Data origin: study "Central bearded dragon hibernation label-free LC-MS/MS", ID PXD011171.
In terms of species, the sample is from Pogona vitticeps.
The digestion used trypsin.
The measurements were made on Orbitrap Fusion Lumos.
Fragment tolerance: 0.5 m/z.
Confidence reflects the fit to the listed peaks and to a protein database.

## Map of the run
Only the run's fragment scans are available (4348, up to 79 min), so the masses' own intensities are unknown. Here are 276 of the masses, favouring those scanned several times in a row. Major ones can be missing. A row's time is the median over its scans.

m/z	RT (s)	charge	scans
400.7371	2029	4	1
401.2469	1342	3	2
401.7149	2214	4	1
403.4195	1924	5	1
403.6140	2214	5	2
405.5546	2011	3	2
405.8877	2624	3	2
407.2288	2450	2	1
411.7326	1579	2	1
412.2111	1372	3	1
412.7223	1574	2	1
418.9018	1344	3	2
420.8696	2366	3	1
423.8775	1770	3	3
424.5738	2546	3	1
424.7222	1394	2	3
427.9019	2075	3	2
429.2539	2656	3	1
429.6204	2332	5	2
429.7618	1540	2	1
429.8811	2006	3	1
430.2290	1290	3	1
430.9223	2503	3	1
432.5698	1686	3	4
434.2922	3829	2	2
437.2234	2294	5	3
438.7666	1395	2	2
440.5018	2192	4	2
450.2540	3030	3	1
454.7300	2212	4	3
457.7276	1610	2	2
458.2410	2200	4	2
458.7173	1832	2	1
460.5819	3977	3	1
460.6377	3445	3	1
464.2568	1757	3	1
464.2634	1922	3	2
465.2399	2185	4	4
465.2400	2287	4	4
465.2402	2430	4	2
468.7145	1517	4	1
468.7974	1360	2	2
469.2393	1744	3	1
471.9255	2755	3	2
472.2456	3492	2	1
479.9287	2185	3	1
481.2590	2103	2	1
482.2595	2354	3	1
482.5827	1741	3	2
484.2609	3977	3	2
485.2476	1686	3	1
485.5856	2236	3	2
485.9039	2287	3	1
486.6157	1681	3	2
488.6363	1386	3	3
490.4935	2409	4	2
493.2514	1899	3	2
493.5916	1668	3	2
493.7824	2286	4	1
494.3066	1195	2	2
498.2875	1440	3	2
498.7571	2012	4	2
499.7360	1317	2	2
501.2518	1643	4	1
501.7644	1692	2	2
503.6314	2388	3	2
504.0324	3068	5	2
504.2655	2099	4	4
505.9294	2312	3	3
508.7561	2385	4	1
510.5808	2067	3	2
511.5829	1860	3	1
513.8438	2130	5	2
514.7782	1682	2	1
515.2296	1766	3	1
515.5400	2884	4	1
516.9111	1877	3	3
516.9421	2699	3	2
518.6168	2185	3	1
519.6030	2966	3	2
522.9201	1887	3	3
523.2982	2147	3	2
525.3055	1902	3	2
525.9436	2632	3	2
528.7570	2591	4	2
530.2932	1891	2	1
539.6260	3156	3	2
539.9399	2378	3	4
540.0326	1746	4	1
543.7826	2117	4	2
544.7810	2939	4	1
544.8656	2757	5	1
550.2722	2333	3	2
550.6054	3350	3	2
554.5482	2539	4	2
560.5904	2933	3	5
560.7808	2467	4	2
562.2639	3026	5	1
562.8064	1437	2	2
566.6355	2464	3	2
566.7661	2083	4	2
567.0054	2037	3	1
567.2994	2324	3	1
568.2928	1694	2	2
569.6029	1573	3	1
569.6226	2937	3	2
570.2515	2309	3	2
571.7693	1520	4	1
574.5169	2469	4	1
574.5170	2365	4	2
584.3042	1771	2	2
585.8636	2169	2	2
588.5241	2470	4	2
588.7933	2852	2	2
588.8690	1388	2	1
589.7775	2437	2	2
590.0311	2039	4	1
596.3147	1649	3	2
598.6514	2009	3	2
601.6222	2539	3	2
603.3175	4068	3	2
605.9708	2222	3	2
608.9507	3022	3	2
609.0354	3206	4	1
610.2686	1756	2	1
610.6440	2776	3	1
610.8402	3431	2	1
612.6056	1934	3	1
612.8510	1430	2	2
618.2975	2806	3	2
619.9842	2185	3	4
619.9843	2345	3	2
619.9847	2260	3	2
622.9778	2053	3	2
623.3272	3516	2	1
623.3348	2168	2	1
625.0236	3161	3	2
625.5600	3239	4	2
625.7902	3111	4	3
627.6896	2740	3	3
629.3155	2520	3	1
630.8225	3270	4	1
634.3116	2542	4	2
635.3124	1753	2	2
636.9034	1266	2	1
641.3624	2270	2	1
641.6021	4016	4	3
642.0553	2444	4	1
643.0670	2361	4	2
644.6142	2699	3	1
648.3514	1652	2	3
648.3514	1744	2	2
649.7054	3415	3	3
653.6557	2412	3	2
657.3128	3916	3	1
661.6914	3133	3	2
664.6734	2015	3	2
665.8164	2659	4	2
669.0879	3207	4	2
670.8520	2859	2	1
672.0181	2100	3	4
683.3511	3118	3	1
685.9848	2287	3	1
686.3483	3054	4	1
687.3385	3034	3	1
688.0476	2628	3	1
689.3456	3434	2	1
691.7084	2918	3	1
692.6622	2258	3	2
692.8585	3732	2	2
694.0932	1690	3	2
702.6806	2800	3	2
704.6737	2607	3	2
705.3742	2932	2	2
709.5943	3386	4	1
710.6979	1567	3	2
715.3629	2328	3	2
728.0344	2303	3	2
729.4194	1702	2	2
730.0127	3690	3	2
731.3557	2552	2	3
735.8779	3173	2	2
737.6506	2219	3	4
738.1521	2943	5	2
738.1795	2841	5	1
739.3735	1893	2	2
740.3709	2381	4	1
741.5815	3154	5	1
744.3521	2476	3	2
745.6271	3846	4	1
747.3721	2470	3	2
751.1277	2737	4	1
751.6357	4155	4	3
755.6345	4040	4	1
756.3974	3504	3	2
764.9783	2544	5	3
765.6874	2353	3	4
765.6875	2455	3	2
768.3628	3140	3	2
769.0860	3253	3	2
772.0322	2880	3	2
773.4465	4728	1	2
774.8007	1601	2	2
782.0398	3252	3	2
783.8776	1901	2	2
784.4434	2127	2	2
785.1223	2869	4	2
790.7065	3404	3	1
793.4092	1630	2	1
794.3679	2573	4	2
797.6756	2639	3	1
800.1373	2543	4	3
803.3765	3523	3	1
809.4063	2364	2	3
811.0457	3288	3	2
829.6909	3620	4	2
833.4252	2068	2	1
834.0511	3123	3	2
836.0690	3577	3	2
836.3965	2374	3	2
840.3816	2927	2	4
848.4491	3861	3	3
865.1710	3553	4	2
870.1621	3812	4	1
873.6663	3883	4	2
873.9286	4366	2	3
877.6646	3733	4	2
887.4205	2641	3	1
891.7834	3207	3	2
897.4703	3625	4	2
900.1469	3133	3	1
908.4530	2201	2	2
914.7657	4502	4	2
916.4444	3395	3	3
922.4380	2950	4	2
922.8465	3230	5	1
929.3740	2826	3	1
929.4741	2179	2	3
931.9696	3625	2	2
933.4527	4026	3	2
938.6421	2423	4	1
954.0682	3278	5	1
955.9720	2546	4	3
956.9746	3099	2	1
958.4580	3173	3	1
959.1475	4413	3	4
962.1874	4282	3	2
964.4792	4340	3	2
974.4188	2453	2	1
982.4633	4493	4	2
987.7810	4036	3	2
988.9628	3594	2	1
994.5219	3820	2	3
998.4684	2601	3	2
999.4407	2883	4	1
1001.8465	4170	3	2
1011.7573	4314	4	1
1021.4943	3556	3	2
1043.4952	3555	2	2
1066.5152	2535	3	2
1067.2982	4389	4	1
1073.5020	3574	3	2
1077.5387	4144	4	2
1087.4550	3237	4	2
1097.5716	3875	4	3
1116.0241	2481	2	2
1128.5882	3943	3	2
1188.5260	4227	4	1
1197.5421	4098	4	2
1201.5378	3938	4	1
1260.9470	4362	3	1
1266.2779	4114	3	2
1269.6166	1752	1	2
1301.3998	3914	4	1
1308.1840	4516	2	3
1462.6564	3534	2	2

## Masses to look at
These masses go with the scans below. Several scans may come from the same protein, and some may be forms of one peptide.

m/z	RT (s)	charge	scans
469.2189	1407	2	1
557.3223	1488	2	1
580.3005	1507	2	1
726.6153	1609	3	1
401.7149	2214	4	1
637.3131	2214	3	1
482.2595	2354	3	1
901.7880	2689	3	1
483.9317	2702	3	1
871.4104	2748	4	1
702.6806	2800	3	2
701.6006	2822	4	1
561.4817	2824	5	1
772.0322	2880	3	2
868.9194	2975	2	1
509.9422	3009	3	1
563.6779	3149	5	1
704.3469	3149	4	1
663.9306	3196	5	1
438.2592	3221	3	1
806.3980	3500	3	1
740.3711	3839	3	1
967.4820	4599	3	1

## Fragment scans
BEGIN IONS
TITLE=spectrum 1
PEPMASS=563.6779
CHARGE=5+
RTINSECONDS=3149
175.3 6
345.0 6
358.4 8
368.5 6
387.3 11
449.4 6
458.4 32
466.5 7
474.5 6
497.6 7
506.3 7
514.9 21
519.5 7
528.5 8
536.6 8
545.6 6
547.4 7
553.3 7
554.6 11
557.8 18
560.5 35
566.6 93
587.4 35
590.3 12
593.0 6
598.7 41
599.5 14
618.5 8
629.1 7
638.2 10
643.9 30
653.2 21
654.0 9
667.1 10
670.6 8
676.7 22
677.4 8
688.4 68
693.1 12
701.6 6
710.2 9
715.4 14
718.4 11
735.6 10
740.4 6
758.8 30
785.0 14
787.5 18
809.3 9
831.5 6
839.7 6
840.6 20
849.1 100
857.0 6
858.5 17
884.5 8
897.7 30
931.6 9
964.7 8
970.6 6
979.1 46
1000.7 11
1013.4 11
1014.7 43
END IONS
Shortlist:
* KGYFEDRRPSANC(cam)DPYAVTEALVR (confidence 99%)
Peak assignments:
849.1	b14++
566.6	b14+++
688.4	y6
979.1	b16++
1014.7	b17++
598.7	b15+++
587.4	y5
458.4	y4
897.7	b15++
653.2	b16+++
840.6	y8-H2O or b14-NH3++
787.5	y7
858.5	y8
387.3	y3
740.4	b6

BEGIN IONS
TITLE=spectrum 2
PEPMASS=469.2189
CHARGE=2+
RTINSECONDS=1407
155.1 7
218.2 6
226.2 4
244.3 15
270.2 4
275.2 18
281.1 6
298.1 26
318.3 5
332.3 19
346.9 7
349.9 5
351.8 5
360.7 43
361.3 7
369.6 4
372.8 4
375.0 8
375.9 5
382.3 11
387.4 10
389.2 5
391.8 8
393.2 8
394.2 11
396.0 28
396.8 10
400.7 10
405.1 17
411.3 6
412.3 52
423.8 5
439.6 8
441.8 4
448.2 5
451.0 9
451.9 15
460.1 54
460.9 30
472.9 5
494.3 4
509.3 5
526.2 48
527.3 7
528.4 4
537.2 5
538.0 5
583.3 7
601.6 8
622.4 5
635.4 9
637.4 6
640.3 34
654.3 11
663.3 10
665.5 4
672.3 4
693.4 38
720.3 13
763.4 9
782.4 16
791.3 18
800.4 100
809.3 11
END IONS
Shortlist:
* HC(cam)LDHGAK (confidence 99%)
Peak assignments:
800.4	y7
460.1	prec-H2O++
412.3	y4
526.2	b4
360.7	b6++
640.3	y6
298.1	b2
332.3	b5++
791.3	b7
275.2	y3
720.3	b6
400.7	y7++
663.3	b5
763.4	a7
391.8	y7-H2O++
393.2	b3-H2O
218.2	y2
411.3	b3
509.3	y5-H2O
622.4	y6-H2O
270.2	a2

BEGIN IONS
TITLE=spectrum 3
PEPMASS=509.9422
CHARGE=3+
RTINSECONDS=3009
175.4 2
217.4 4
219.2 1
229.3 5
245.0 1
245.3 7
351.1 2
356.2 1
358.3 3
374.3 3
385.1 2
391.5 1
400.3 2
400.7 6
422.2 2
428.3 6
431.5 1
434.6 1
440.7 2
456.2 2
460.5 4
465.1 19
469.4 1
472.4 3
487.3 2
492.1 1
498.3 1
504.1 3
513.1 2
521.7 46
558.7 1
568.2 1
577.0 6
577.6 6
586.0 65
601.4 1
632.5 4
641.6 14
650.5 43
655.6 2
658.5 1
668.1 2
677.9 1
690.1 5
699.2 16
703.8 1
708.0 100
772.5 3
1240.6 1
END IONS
Shortlist:
* (ac)-ADEELEVLRKQR (confidence 99%)
Peak assignments:
708.0	y11++
586.0	y9++
521.7	y8++
650.5	y10++
465.1	y7++
699.2	y11-H2O++
641.6	y10-H2O++
577.0	y9-H2O++
400.7	y6++
504.1	prec-H2O+++
358.3	b3
472.4	y11+++

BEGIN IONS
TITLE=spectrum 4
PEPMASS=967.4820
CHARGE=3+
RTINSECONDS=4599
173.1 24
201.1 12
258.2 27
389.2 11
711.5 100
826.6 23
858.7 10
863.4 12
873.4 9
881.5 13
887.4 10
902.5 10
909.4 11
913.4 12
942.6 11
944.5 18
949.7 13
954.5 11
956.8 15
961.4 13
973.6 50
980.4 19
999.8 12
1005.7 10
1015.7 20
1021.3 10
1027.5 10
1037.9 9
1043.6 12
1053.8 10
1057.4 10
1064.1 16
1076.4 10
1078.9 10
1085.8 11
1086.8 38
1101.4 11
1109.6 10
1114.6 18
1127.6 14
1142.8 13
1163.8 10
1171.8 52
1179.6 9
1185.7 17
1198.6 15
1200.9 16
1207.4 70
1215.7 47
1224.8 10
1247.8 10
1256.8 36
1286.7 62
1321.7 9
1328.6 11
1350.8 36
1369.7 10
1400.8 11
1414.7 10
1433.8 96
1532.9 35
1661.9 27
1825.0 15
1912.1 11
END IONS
Shortlist:
* TVGMVAGDEESYEVFAEIFDPVIKVR (confidence 99%)
Peak assignments:
711.5	y6
1433.8	y12
1207.4	y21++
1286.7	y11
1171.8	y20++
973.6	y8
1215.7	y10
1086.8	y9
1350.8	y24++
1256.8	y22++
1532.9	y13
1661.9	y14
258.2	b3
173.1	a2
826.6	y7
1825.0	y15
956.8	y16++
913.4	y15++
201.1	b2
389.2	b4
1085.8	y18++
1912.1	y16
1076.4	b11
1021.3	y17++
1247.8	y22-H2O++
1037.9	b19++

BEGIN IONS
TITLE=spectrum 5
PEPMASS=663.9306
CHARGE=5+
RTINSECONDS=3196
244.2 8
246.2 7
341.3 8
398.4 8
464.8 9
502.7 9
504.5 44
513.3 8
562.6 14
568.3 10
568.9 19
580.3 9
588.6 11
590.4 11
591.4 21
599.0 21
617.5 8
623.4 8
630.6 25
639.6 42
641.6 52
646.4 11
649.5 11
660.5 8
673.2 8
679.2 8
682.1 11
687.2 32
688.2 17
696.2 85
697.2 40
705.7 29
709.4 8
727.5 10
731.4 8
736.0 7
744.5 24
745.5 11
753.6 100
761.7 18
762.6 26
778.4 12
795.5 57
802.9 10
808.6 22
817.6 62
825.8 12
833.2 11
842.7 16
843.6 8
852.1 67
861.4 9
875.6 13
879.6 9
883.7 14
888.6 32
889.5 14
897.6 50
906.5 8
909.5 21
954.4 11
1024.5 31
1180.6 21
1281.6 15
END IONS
Shortlist:
* LRDKMTPNGYTLDQC(cam)IQTGVDNPGHPFIK (confidence 99%)
Peak assignments:
753.6	b13++
696.2	b12++
817.6	b14++
795.5	y7
641.6	y5 or y12++
897.6	b15++
504.5	y4
639.6	b11++
888.6	b15-H2O++
1024.5	y9
808.6	b14-H2O++
909.5	y8
1180.6	y11 or y21++
1281.6	y12
562.6	y10++
825.8	y22+++
778.4	y7-NH3
954.4	b16++ or y17-H2O++
727.5	b6-H2O
623.4	y5-H2O
679.2	b17+++
398.4	y7++
660.5	prec-H2O^5
513.3	b4

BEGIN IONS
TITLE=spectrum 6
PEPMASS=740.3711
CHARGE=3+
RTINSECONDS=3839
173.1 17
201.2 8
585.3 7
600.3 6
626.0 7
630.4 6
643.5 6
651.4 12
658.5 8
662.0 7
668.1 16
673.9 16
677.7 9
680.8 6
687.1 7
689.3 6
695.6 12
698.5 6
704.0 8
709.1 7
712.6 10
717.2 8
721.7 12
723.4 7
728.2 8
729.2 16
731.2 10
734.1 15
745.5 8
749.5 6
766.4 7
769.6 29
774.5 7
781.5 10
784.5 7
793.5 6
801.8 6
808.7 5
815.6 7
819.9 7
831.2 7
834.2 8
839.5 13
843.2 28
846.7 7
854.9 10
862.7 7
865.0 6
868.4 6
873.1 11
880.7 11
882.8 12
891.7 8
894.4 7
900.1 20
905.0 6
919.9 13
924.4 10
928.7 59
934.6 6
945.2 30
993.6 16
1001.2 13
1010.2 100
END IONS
Shortlist:
* SIYGNFDSDQVVKDISLYR (confidence 99%)
Peak assignments:
1010.2	y17++
928.7	y16++
769.6	y13++
843.2	y14++
900.1	y15++
173.1	a2
993.6	y8
673.9	y17+++
1001.2	y17-H2O++
651.4	y5
201.2	b2
894.4	y7
766.4	y6

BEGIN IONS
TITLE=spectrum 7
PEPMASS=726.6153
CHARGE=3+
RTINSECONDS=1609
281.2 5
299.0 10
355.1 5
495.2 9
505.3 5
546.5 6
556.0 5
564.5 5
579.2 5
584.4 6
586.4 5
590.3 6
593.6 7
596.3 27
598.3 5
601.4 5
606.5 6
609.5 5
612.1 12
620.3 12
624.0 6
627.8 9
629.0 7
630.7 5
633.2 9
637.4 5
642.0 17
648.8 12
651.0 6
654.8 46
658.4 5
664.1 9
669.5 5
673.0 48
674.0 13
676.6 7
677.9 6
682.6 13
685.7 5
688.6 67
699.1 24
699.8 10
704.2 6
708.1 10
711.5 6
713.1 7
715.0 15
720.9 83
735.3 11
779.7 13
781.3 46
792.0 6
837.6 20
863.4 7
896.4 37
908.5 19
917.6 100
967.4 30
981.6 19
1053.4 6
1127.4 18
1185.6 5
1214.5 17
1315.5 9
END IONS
Shortlist:
* DTKC(cam)DDKTSC(cam)ADGQTC(cam)C(cam)R (confidence 99%)
Peak assignments:
917.6	y15++
720.9	prec-H2O+++
688.6	y17+++
654.8	y16+++
781.3	y6
896.4	y7
967.4	y8
596.3	y4
699.1	b12++
837.6	y14++
981.6	y16++
908.5	y15-H2O++
1127.4	y9
1214.5	y10
642.0	b11++
779.7	y13++
620.3	b5
612.1	y15+++
735.3	b6
495.2	y3
1315.5	y11
633.2	b11-NH3++ or b11-H2O++
863.4	b7
792.0	b14++
658.4	y11++
579.2	y4-NH3
505.3	b4

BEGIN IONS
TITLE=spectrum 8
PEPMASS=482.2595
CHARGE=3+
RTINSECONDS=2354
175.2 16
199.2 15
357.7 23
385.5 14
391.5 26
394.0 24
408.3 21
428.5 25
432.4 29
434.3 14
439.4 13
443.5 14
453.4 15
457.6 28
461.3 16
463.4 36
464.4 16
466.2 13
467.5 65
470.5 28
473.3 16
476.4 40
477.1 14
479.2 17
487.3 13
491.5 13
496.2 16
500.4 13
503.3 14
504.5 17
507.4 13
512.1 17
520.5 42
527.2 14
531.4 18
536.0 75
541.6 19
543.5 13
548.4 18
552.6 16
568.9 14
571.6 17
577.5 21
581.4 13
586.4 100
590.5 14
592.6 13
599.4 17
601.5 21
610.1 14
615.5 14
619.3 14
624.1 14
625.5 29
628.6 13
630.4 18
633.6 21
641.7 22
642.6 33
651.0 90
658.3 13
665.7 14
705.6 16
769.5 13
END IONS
Shortlist:
* GSETHFRVVVASR (confidence 99%)
Peak assignments:
586.4	y10++
651.0	y11++
536.0	y9++
467.5	y8++
476.4	prec-H2O+++
463.4	y12+++
432.4	y4
394.0	y7++
408.3	b7++
531.4	y5
630.4	y6
175.2	y1
592.6	b11++
507.4	b9++

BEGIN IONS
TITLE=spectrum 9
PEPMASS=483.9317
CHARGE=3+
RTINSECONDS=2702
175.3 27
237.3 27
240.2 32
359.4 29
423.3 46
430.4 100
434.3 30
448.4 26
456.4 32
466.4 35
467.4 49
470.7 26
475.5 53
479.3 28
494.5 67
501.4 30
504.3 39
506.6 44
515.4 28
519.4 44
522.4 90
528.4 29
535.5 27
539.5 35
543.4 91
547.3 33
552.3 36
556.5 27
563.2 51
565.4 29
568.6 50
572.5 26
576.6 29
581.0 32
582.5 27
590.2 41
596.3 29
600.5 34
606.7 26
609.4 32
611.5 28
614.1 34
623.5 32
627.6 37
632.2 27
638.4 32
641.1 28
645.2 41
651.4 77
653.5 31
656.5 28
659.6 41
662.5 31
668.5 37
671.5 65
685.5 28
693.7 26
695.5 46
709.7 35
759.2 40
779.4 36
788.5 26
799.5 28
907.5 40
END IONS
Shortlist:
* HVGEVEQQLALAR (confidence 99%)
Peak assignments:
430.4	y4
543.4	y5
522.4	b5
651.4	b6
671.5	y6
423.3	b4
907.5	b8
779.4	b7
638.4	b12++
359.4	y3
799.5	y7
237.3	b2
175.3	y1

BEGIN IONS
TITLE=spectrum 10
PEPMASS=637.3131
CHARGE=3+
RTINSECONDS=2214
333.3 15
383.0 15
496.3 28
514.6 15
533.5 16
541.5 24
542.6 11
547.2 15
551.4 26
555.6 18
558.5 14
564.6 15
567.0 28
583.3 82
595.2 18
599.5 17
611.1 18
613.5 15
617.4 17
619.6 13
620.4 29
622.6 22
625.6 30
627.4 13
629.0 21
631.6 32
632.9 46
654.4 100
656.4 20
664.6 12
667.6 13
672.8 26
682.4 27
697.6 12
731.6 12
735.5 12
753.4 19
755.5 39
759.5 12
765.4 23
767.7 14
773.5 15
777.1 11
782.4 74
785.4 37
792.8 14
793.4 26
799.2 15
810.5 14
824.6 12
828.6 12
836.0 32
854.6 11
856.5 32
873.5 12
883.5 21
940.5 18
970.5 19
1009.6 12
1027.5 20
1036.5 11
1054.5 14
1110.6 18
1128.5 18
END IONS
Shortlist:
* KVLAEDEANGTQASYASR (confidence 99%)
Peak assignments:
654.4	y6
583.3	y5
782.4	y7
785.4	b7 or y15++
856.5	b8
631.6	prec-H2O+++
496.3	y4
765.4	y7-NH3
629.0	b12++
883.5	y8
656.4	b6
1027.5	b10
970.5	b9
940.5	y9
1110.6	b11-H2O
1128.5	b11
333.3	y3
514.6	b10++
1054.5	y10
1009.6	b10-H2O
664.6	b13++

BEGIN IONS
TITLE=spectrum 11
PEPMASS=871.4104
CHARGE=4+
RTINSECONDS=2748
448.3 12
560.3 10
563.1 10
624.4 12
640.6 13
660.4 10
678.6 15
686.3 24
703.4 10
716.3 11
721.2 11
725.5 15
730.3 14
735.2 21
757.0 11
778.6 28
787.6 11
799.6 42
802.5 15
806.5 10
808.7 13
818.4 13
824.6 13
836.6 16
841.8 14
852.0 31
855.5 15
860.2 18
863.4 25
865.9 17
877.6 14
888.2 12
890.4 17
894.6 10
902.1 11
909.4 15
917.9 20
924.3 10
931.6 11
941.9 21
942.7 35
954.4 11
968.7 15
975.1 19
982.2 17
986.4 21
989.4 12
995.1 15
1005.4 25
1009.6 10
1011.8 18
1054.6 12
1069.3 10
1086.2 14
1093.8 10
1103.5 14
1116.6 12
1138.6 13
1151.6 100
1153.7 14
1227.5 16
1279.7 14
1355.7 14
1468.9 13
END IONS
Shortlist:
* C(cam)GKTLTPGGHAEHDGQPYC(cam)HKPC(cam)YGILFGPK (confidence 99%)
Peak assignments:
1151.6	y10
1011.8	y17++
909.4	y24+++
1279.7	y11
640.6	y11++
1054.6	y9
448.3	y4
954.4	b18++
1069.3	y18++
560.3	b5
1009.6	b10
894.6	y8

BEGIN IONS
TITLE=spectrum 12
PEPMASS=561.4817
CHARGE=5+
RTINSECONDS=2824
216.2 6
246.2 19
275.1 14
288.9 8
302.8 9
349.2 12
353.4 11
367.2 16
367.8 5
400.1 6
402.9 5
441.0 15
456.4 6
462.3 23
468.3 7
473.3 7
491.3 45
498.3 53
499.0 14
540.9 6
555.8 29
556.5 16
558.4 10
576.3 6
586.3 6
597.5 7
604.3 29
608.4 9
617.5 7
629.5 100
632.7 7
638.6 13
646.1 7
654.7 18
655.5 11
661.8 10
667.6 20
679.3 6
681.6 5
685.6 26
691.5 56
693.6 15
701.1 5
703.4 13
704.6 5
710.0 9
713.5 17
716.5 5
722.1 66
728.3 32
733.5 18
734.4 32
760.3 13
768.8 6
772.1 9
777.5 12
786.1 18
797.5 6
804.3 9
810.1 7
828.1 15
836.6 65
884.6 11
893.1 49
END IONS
Shortlist:
* HHTDLEASKITQGQFDDRYVLSSR (confidence 99%)
Peak assignments:
629.5	y10++
722.1	y12++
836.6	y14++
691.5	y18+++
498.3	y8++
893.1	y15++
491.3	b4
734.4	y19+++
555.8	y9++
604.3	b5
462.3	y4
246.2	b4++
786.1	y13++
367.2	b6++
441.0	y7++
693.6	y11++
275.1	b2
349.2	y3
710.0	b13++
302.8	b5++
804.3	b7
473.3	b4-H2O
617.5	b11++
586.3	b5-H2O
576.3	a5
402.9	b7++
681.6	b12++

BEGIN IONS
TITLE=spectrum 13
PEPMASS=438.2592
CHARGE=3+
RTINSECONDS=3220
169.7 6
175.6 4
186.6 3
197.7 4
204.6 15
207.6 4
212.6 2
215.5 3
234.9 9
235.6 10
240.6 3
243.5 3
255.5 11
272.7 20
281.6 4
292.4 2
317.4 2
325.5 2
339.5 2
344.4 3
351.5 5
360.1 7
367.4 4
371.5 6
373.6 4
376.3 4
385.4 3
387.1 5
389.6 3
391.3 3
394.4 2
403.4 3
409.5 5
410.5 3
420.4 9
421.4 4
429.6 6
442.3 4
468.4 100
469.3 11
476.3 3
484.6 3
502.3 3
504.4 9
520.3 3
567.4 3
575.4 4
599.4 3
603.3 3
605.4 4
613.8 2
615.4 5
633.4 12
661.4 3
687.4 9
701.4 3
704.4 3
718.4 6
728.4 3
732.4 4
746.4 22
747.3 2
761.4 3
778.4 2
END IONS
Shortlist:
* IEKFDLVPVPR (confidence 95%)
Peak assignments:
468.4	y4
746.4	b6
633.4	b5
469.3	y4 isotope
234.9	y4++
567.4	y5
747.3	b6 isotope

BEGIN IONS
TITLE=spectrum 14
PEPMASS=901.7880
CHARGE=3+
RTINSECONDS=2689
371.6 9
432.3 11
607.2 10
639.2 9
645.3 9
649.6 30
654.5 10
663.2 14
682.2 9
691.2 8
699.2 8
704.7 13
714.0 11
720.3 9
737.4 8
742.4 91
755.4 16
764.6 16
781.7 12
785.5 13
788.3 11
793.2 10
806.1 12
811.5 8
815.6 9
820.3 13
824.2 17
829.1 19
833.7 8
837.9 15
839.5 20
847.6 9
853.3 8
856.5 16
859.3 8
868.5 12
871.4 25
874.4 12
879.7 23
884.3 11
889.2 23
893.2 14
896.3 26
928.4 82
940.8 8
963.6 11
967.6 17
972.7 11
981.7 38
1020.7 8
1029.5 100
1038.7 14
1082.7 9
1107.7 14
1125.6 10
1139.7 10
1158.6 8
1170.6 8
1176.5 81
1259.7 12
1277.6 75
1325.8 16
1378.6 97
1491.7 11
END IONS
Shortlist:
* VSSAPRGPSKASSITTFTGEPNVC(cam)PR (confidence 99%)
Peak assignments:
1029.5	y9
1378.6	y12
742.4	y6
928.4	y8
1176.5	y10
1277.6	y11
981.7	b20++
871.4	y7
879.7	b18-H2O++
839.5	b9
829.1	b17-H2O++
967.6	b10
1325.8	b14
764.6	b16++
837.9	b17++
1038.7	b11
663.2	b14++
972.7	b20-H2O++
432.3	y3
1491.7	y13
714.0	b15++
1125.6	b12
654.5	b14-H2O++
645.3	y5
1158.6	y10-H2O
737.4	y13-H2O++
833.7	y15++
1020.7	b11-H2O

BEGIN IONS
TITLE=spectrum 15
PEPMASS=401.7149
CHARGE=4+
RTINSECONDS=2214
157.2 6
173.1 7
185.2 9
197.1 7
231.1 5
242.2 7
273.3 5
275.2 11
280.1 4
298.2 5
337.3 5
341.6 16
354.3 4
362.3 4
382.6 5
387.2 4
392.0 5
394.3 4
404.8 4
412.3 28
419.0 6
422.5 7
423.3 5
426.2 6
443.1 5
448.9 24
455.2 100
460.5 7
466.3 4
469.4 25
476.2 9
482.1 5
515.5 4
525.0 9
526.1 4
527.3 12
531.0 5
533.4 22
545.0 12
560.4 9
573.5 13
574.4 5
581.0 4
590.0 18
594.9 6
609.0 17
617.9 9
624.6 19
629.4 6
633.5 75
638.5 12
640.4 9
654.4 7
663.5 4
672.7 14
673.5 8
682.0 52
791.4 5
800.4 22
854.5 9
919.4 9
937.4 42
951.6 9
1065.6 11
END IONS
Relative to scan 2, the neutral mass is about 666.41 Da heavier. The peaks in common include scan 2's y3, y4, y6 and y7.
Shortlist:
* AAVPSIKHC(cam)LDHGAK (confidence 99%)
Peak assignments:
455.2	y12+++
633.5	y11++
682.0	y12++
937.4	y8
412.3	y4
469.4	y8++
800.4	y7
533.4	y9++
624.6	y11-H2O++
590.0	y10++
527.3	y5
275.2	y3
1065.6	y9
640.4	y6
919.4	y8-H2O
242.2	b3
426.2	b5

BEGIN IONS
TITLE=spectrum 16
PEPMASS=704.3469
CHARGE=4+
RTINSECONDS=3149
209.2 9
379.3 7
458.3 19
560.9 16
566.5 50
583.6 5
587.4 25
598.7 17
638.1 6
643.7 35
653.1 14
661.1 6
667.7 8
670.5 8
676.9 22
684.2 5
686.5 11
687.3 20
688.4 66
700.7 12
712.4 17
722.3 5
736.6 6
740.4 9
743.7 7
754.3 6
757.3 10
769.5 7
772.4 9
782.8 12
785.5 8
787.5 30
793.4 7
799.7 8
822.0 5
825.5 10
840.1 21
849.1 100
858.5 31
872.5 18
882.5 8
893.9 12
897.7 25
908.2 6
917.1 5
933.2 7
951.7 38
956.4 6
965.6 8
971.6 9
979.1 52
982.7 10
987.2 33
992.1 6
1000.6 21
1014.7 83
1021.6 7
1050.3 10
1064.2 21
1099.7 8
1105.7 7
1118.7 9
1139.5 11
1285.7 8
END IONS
The same neutral mass as scan 1, in a different charge state and at about the same time. Recurring here: scan 1's b16++, b16+++, b17++, y4, y5, y6, y7 and y8.
Shortlist:
* KGYFEDRRPSANC(cam)DPYAVTEALVR (confidence 90%)
Peak assignments:
849.1	b14++
1014.7	b17++
688.4	y6
979.1	b16++
566.5	b14+++
858.5	y8
787.5	y7
897.7	b15++
587.4	y5
676.9	b17+++
1064.2	b18++
840.1	b14-H2O++
458.3	y4
598.7	b15+++
712.4	a6
653.1	b16+++
782.8	b13-NH3++ or b13-H2O++
1118.7	y10
740.4	b6
1105.7	b19-H2O++
1021.6	y9
769.5	y7-H2O
754.3	y13++
722.3	b6-H2O

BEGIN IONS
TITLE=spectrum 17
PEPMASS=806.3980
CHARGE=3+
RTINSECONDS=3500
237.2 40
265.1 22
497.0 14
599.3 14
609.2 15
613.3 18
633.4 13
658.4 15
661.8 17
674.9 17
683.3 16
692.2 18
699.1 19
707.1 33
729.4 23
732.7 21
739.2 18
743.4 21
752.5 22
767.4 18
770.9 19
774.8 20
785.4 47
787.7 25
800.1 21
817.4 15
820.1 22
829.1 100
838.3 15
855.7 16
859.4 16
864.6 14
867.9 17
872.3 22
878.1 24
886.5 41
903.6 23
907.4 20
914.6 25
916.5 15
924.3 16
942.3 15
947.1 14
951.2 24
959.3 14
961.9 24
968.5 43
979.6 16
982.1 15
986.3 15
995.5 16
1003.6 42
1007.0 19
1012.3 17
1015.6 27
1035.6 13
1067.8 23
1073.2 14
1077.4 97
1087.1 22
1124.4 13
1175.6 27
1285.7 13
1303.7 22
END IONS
Shortlist:
* TYFAYDPQKQC(cam)TEGDIVLLR (confidence 99%)
Peak assignments:
829.1	y14++
1077.4	y18++
785.4	y7
968.5	b8-H2O or y16++
1003.6	y17++
886.5	y15++
237.2	a2
1175.6	y10
1015.6	y9
914.6	y8
820.1	y14-H2O++
752.5	b12++
1303.7	y11
265.1	b2
743.4	b12-H2O++ or b6-H2O
1285.7	y11-H2O

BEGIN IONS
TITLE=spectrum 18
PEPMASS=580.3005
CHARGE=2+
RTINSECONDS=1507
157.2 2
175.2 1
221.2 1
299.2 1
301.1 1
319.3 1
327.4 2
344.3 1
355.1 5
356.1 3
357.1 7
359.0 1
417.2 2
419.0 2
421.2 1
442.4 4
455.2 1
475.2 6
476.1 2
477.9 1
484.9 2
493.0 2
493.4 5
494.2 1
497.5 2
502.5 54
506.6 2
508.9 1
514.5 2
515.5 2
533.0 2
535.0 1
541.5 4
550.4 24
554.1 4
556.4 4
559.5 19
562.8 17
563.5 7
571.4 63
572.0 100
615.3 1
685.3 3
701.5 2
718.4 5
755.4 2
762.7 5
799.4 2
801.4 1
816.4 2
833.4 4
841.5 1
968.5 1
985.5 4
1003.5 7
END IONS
Shortlist:
* GIRDNERSGR (confidence 99%)
Peak assignments:
571.4	prec-H2O++
475.2	y4
718.4	y6
493.4	b9++
442.4	b4
833.4	y7
985.5	b9
556.4	b5
685.3	b6
327.4	b3
476.1	y4 isotope

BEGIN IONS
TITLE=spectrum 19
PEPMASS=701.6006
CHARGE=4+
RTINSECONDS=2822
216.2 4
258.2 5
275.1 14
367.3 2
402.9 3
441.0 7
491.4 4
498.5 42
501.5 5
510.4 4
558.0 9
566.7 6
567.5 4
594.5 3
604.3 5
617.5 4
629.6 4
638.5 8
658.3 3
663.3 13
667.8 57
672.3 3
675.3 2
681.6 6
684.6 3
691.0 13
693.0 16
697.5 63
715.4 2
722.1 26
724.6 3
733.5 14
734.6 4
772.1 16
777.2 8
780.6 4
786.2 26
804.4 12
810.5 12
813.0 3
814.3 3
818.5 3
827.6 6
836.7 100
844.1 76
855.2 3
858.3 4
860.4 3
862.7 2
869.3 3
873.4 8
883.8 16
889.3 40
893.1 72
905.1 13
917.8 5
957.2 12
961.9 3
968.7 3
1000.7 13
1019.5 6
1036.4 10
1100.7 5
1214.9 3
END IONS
Same neutral mass as scan 12, at another charge and at about the same time. Recurring here: that scan's b6++, b7, b12++, y8++, y12++, y13++, y14++ and y15++.
Shortlist:
* HHTDLEASKITQGQFDDRYVLSSR (confidence 99%)
Peak assignments:
836.7	y14++
844.1	y22+++
893.1	y15++
697.5	prec-H2O++++
667.8	y17+++
498.5	y8++
722.1	y12++
786.2	y13++
772.1	y20+++
275.1	b2
733.5	b6
1000.7	y17++
905.1	b16++
957.2	y16++
804.4	b7
810.5	y21+++
1036.4	y18++
558.0	y14+++ or b10-H2O++
873.4	b8-H2O
1019.5	b9
681.6	b12++
1100.7	y19++
604.3	b5
734.6	b6 isotope
491.4	b4
1214.9	y21++
715.4	b6-H2O
367.3	b6++

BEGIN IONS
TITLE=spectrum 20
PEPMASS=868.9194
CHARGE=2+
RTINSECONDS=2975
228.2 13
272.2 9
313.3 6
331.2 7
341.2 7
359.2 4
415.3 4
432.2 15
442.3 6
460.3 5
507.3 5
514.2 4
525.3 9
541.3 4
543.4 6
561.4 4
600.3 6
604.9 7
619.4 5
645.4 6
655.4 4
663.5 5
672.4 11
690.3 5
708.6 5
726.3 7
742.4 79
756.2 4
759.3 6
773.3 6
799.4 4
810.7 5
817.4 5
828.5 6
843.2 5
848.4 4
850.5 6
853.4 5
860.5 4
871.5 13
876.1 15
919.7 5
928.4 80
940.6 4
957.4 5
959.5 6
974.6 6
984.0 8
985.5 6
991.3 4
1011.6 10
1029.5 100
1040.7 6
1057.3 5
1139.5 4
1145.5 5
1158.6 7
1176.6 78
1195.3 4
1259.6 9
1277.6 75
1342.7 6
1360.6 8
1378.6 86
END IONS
Against scan 14, the neutral mass is about 966.52 Da lighter. The peaks in common include scan 14's y5, y6, y7, y8, y9, y10, y11 and y12. Moved by the same mass: scan 14's b14 to 359.2 (b4 here).
Shortlist:
* ASSITTFTGEPNVC(cam)PR (confidence 99%)
Peak assignments:
1029.5	y9
1378.6	y12
928.4	y8
742.4	y6
1176.6	y10
1277.6	y11
432.2	y3
228.2	b3-H2O
871.5	y7
1011.6	y9-H2O
272.2	y2
1259.6	y11-H2O
1360.6	y12-H2O
1158.6	y10-H2O
341.2	b4-H2O
331.2	a4
442.3	b5-H2O
543.4	b6-H2O
645.4	y5
460.3	b5
690.3	b7-H2O
853.4	y7-H2O
848.4	b9-H2O
561.4	b6
359.2	b4

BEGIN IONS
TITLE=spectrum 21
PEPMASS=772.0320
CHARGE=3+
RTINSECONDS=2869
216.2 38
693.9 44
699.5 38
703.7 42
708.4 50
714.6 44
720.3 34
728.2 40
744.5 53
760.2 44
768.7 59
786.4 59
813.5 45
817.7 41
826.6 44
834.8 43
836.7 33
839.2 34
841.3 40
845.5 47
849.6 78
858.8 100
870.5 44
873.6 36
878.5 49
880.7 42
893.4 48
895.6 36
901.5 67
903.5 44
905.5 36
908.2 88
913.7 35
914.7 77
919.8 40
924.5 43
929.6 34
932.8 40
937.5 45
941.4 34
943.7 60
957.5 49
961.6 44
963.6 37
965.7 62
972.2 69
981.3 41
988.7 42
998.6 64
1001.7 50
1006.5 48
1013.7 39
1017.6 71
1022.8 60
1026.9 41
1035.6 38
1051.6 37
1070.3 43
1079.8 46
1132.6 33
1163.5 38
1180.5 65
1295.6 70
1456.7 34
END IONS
Shortlist:
* GVNTGAVGSYIYDKDSEAKDQP (confidence 99%)
Peak assignments:
858.8	y15++
908.2	y16++
914.7	b18++
1017.6	y9
1295.6	y11
972.2	y18++
943.7	y17++
1022.8	y19++
786.4	y13++
1079.8	y20++
720.3	y20+++
1132.6	y10

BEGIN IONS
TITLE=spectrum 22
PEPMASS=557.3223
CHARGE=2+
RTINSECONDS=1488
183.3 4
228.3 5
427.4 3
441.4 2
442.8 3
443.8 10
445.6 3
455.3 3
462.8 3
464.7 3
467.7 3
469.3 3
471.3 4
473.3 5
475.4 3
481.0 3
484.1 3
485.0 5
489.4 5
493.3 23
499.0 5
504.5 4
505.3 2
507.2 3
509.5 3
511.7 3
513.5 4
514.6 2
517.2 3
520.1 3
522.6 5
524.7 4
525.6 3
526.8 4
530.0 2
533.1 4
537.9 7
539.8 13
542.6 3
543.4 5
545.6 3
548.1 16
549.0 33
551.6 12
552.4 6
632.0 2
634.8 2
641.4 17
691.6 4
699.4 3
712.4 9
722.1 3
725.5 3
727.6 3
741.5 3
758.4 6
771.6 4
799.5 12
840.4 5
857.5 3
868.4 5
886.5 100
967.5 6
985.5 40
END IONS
Shortlist:
* KVSSAPRGPSK (confidence 99%)
Peak assignments:
886.5	y9
985.5	y10
493.3	y10++
641.4	y6
548.1	prec-H2O++
799.5	y8
443.8	y9++
712.4	y7
228.3	b2
868.4	y9-H2O
473.3	b5
455.3	b5-H2O

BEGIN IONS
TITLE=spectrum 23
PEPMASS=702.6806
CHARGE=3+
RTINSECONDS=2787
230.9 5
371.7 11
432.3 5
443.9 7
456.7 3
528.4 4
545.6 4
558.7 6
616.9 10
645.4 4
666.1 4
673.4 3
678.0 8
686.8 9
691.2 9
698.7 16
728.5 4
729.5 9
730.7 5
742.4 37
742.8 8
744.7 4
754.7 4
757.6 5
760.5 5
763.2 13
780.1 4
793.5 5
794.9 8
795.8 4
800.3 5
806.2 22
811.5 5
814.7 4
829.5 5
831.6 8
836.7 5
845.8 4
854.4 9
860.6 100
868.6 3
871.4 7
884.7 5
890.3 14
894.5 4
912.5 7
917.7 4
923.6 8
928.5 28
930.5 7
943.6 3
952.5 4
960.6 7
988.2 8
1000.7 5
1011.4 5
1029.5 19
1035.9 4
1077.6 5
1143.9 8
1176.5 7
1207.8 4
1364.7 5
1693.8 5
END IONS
Against scan 20, the neutral mass is about 369.20 Da heavier. Recurring here: scan 20's y3, y5, y6, y7, y8, y9 and y10. Shifted by that mass: that scan's b4 to 728.5 (b8 here), b5 to 829.5 (b9 here), b6 to 930.5 (b10 here).
Shortlist:
* GPSKASSITTFTGEPNVC(cam)PR (confidence 99%)
Peak assignments:
742.4	y6
928.5	y8
1029.5	y9
371.7	y6++
854.4	y7-NH3
678.0	y19-H2O+++ or y19-NH3+++
1176.5	y10
871.4	y7
930.5	b10
912.5	b10-H2O
829.5	b9
1077.6	b11
1364.7	b14
432.3	y3
811.5	b9-H2O
645.4	y5
728.5	b8
528.4	b6

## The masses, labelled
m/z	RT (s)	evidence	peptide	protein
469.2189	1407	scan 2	HC(cam)LDHGAK	PGK1
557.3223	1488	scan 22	KVSSAPRGPSK	Cysteine-rich protein 2 (A0A6J0V8W7)
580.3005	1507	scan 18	GIRDNERSGR	GSN
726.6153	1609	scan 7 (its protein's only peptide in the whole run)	DTKC(cam)DDKTSC(cam)ADGQTC(cam)C(cam)R	GRN (rests on one peptide)
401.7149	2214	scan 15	AAVPSIKHC(cam)LDHGAK	PGK1
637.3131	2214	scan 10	KVLAEDEANGTQASYASR	CLIP1
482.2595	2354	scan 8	GSETHFRVVVASR	BOLA1
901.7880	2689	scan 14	VSSAPRGPSKASSITTFTGEPNVC(cam)PR	Cysteine-rich protein 2 (A0A6J0V8W7)
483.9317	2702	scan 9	HVGEVEQQLALAR	CLIP1
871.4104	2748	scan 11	C(cam)GKTLTPGGHAEHDGQPYC(cam)HKPC(cam)YGILFGPK	Cysteine-rich protein 2 (A0A6J0V8W7)
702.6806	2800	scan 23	GPSKASSITTFTGEPNVC(cam)PR	Cysteine-rich protein 2 (A0A6J0V8W7)
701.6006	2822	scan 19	HHTDLEASKITQGQFDDRYVLSSR	CKMT2
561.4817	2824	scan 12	HHTDLEASKITQGQFDDRYVLSSR	CKMT2
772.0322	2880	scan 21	GVNTGAVGSYIYDKDSEAKDQP	Cysteine-rich protein 2 (A0A6J0V8W7)
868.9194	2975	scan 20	ASSITTFTGEPNVC(cam)PR	Cysteine-rich protein 2 (A0A6J0V8W7)
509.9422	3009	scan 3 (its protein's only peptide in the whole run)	(ac)-ADEELEVLRKQR	PDCD5 (rests on one peptide)
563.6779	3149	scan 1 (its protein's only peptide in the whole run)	KGYFEDRRPSANC(cam)DPYAVTEALVR	GLUL (rests on one peptide)
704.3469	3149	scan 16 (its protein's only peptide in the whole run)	KGYFEDRRPSANC(cam)DPYAVTEALVR	GLUL (rests on one peptide)
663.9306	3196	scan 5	LRDKMTPNGYTLDQC(cam)IQTGVDNPGHPFIK	CKMT2
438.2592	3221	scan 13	IEKFDLVPVPR	GSN
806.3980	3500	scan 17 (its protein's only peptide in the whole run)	TYFAYDPQKQC(cam)TEGDIVLLR	MRPS17 (rests on one peptide)
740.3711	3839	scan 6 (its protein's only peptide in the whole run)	SIYGNFDSDQVVKDISLYR	CD36 (rests on one peptide)
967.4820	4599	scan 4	TVGMVAGDEESYEVFAEIFDPVIKVR	CKMT2

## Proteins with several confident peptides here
- Scans 2 and 15: 2 peptides of Phosphoglycerate kinase (PGK1, A0A6J0SUG5). These scans cover residues 42-56 of its 417 residues.
- Scans 4, 5, 12 and 19: 3 peptides of Creatine kinase S-type, mitochondrial (CKMT2, A0A6J0TID5). These scans cover residues 76-130 and 141-164 of its 419 residues.
- Scans 9 and 10: 2 peptides of CAP-Gly domain-containing linker protein 1 isoform X1 (CLIP1, A0ABM5F1S2). These scans cover residues 129-146 and 387-399 of its 2207 residues.
- Scans 11, 14, 20, 21, 22 and 23: 6 peptides of Cysteine-rich protein 2 (LOC110089733, A0A6J0V8W7). These scans cover residues 101-127 and 155-207 of its 207 residues.
- Scans 13 and 18: 2 peptides of Gelsolin (GSN, A0ABM5F7C1). These scans cover residues 44-54 and 217-226 of its 753 residues.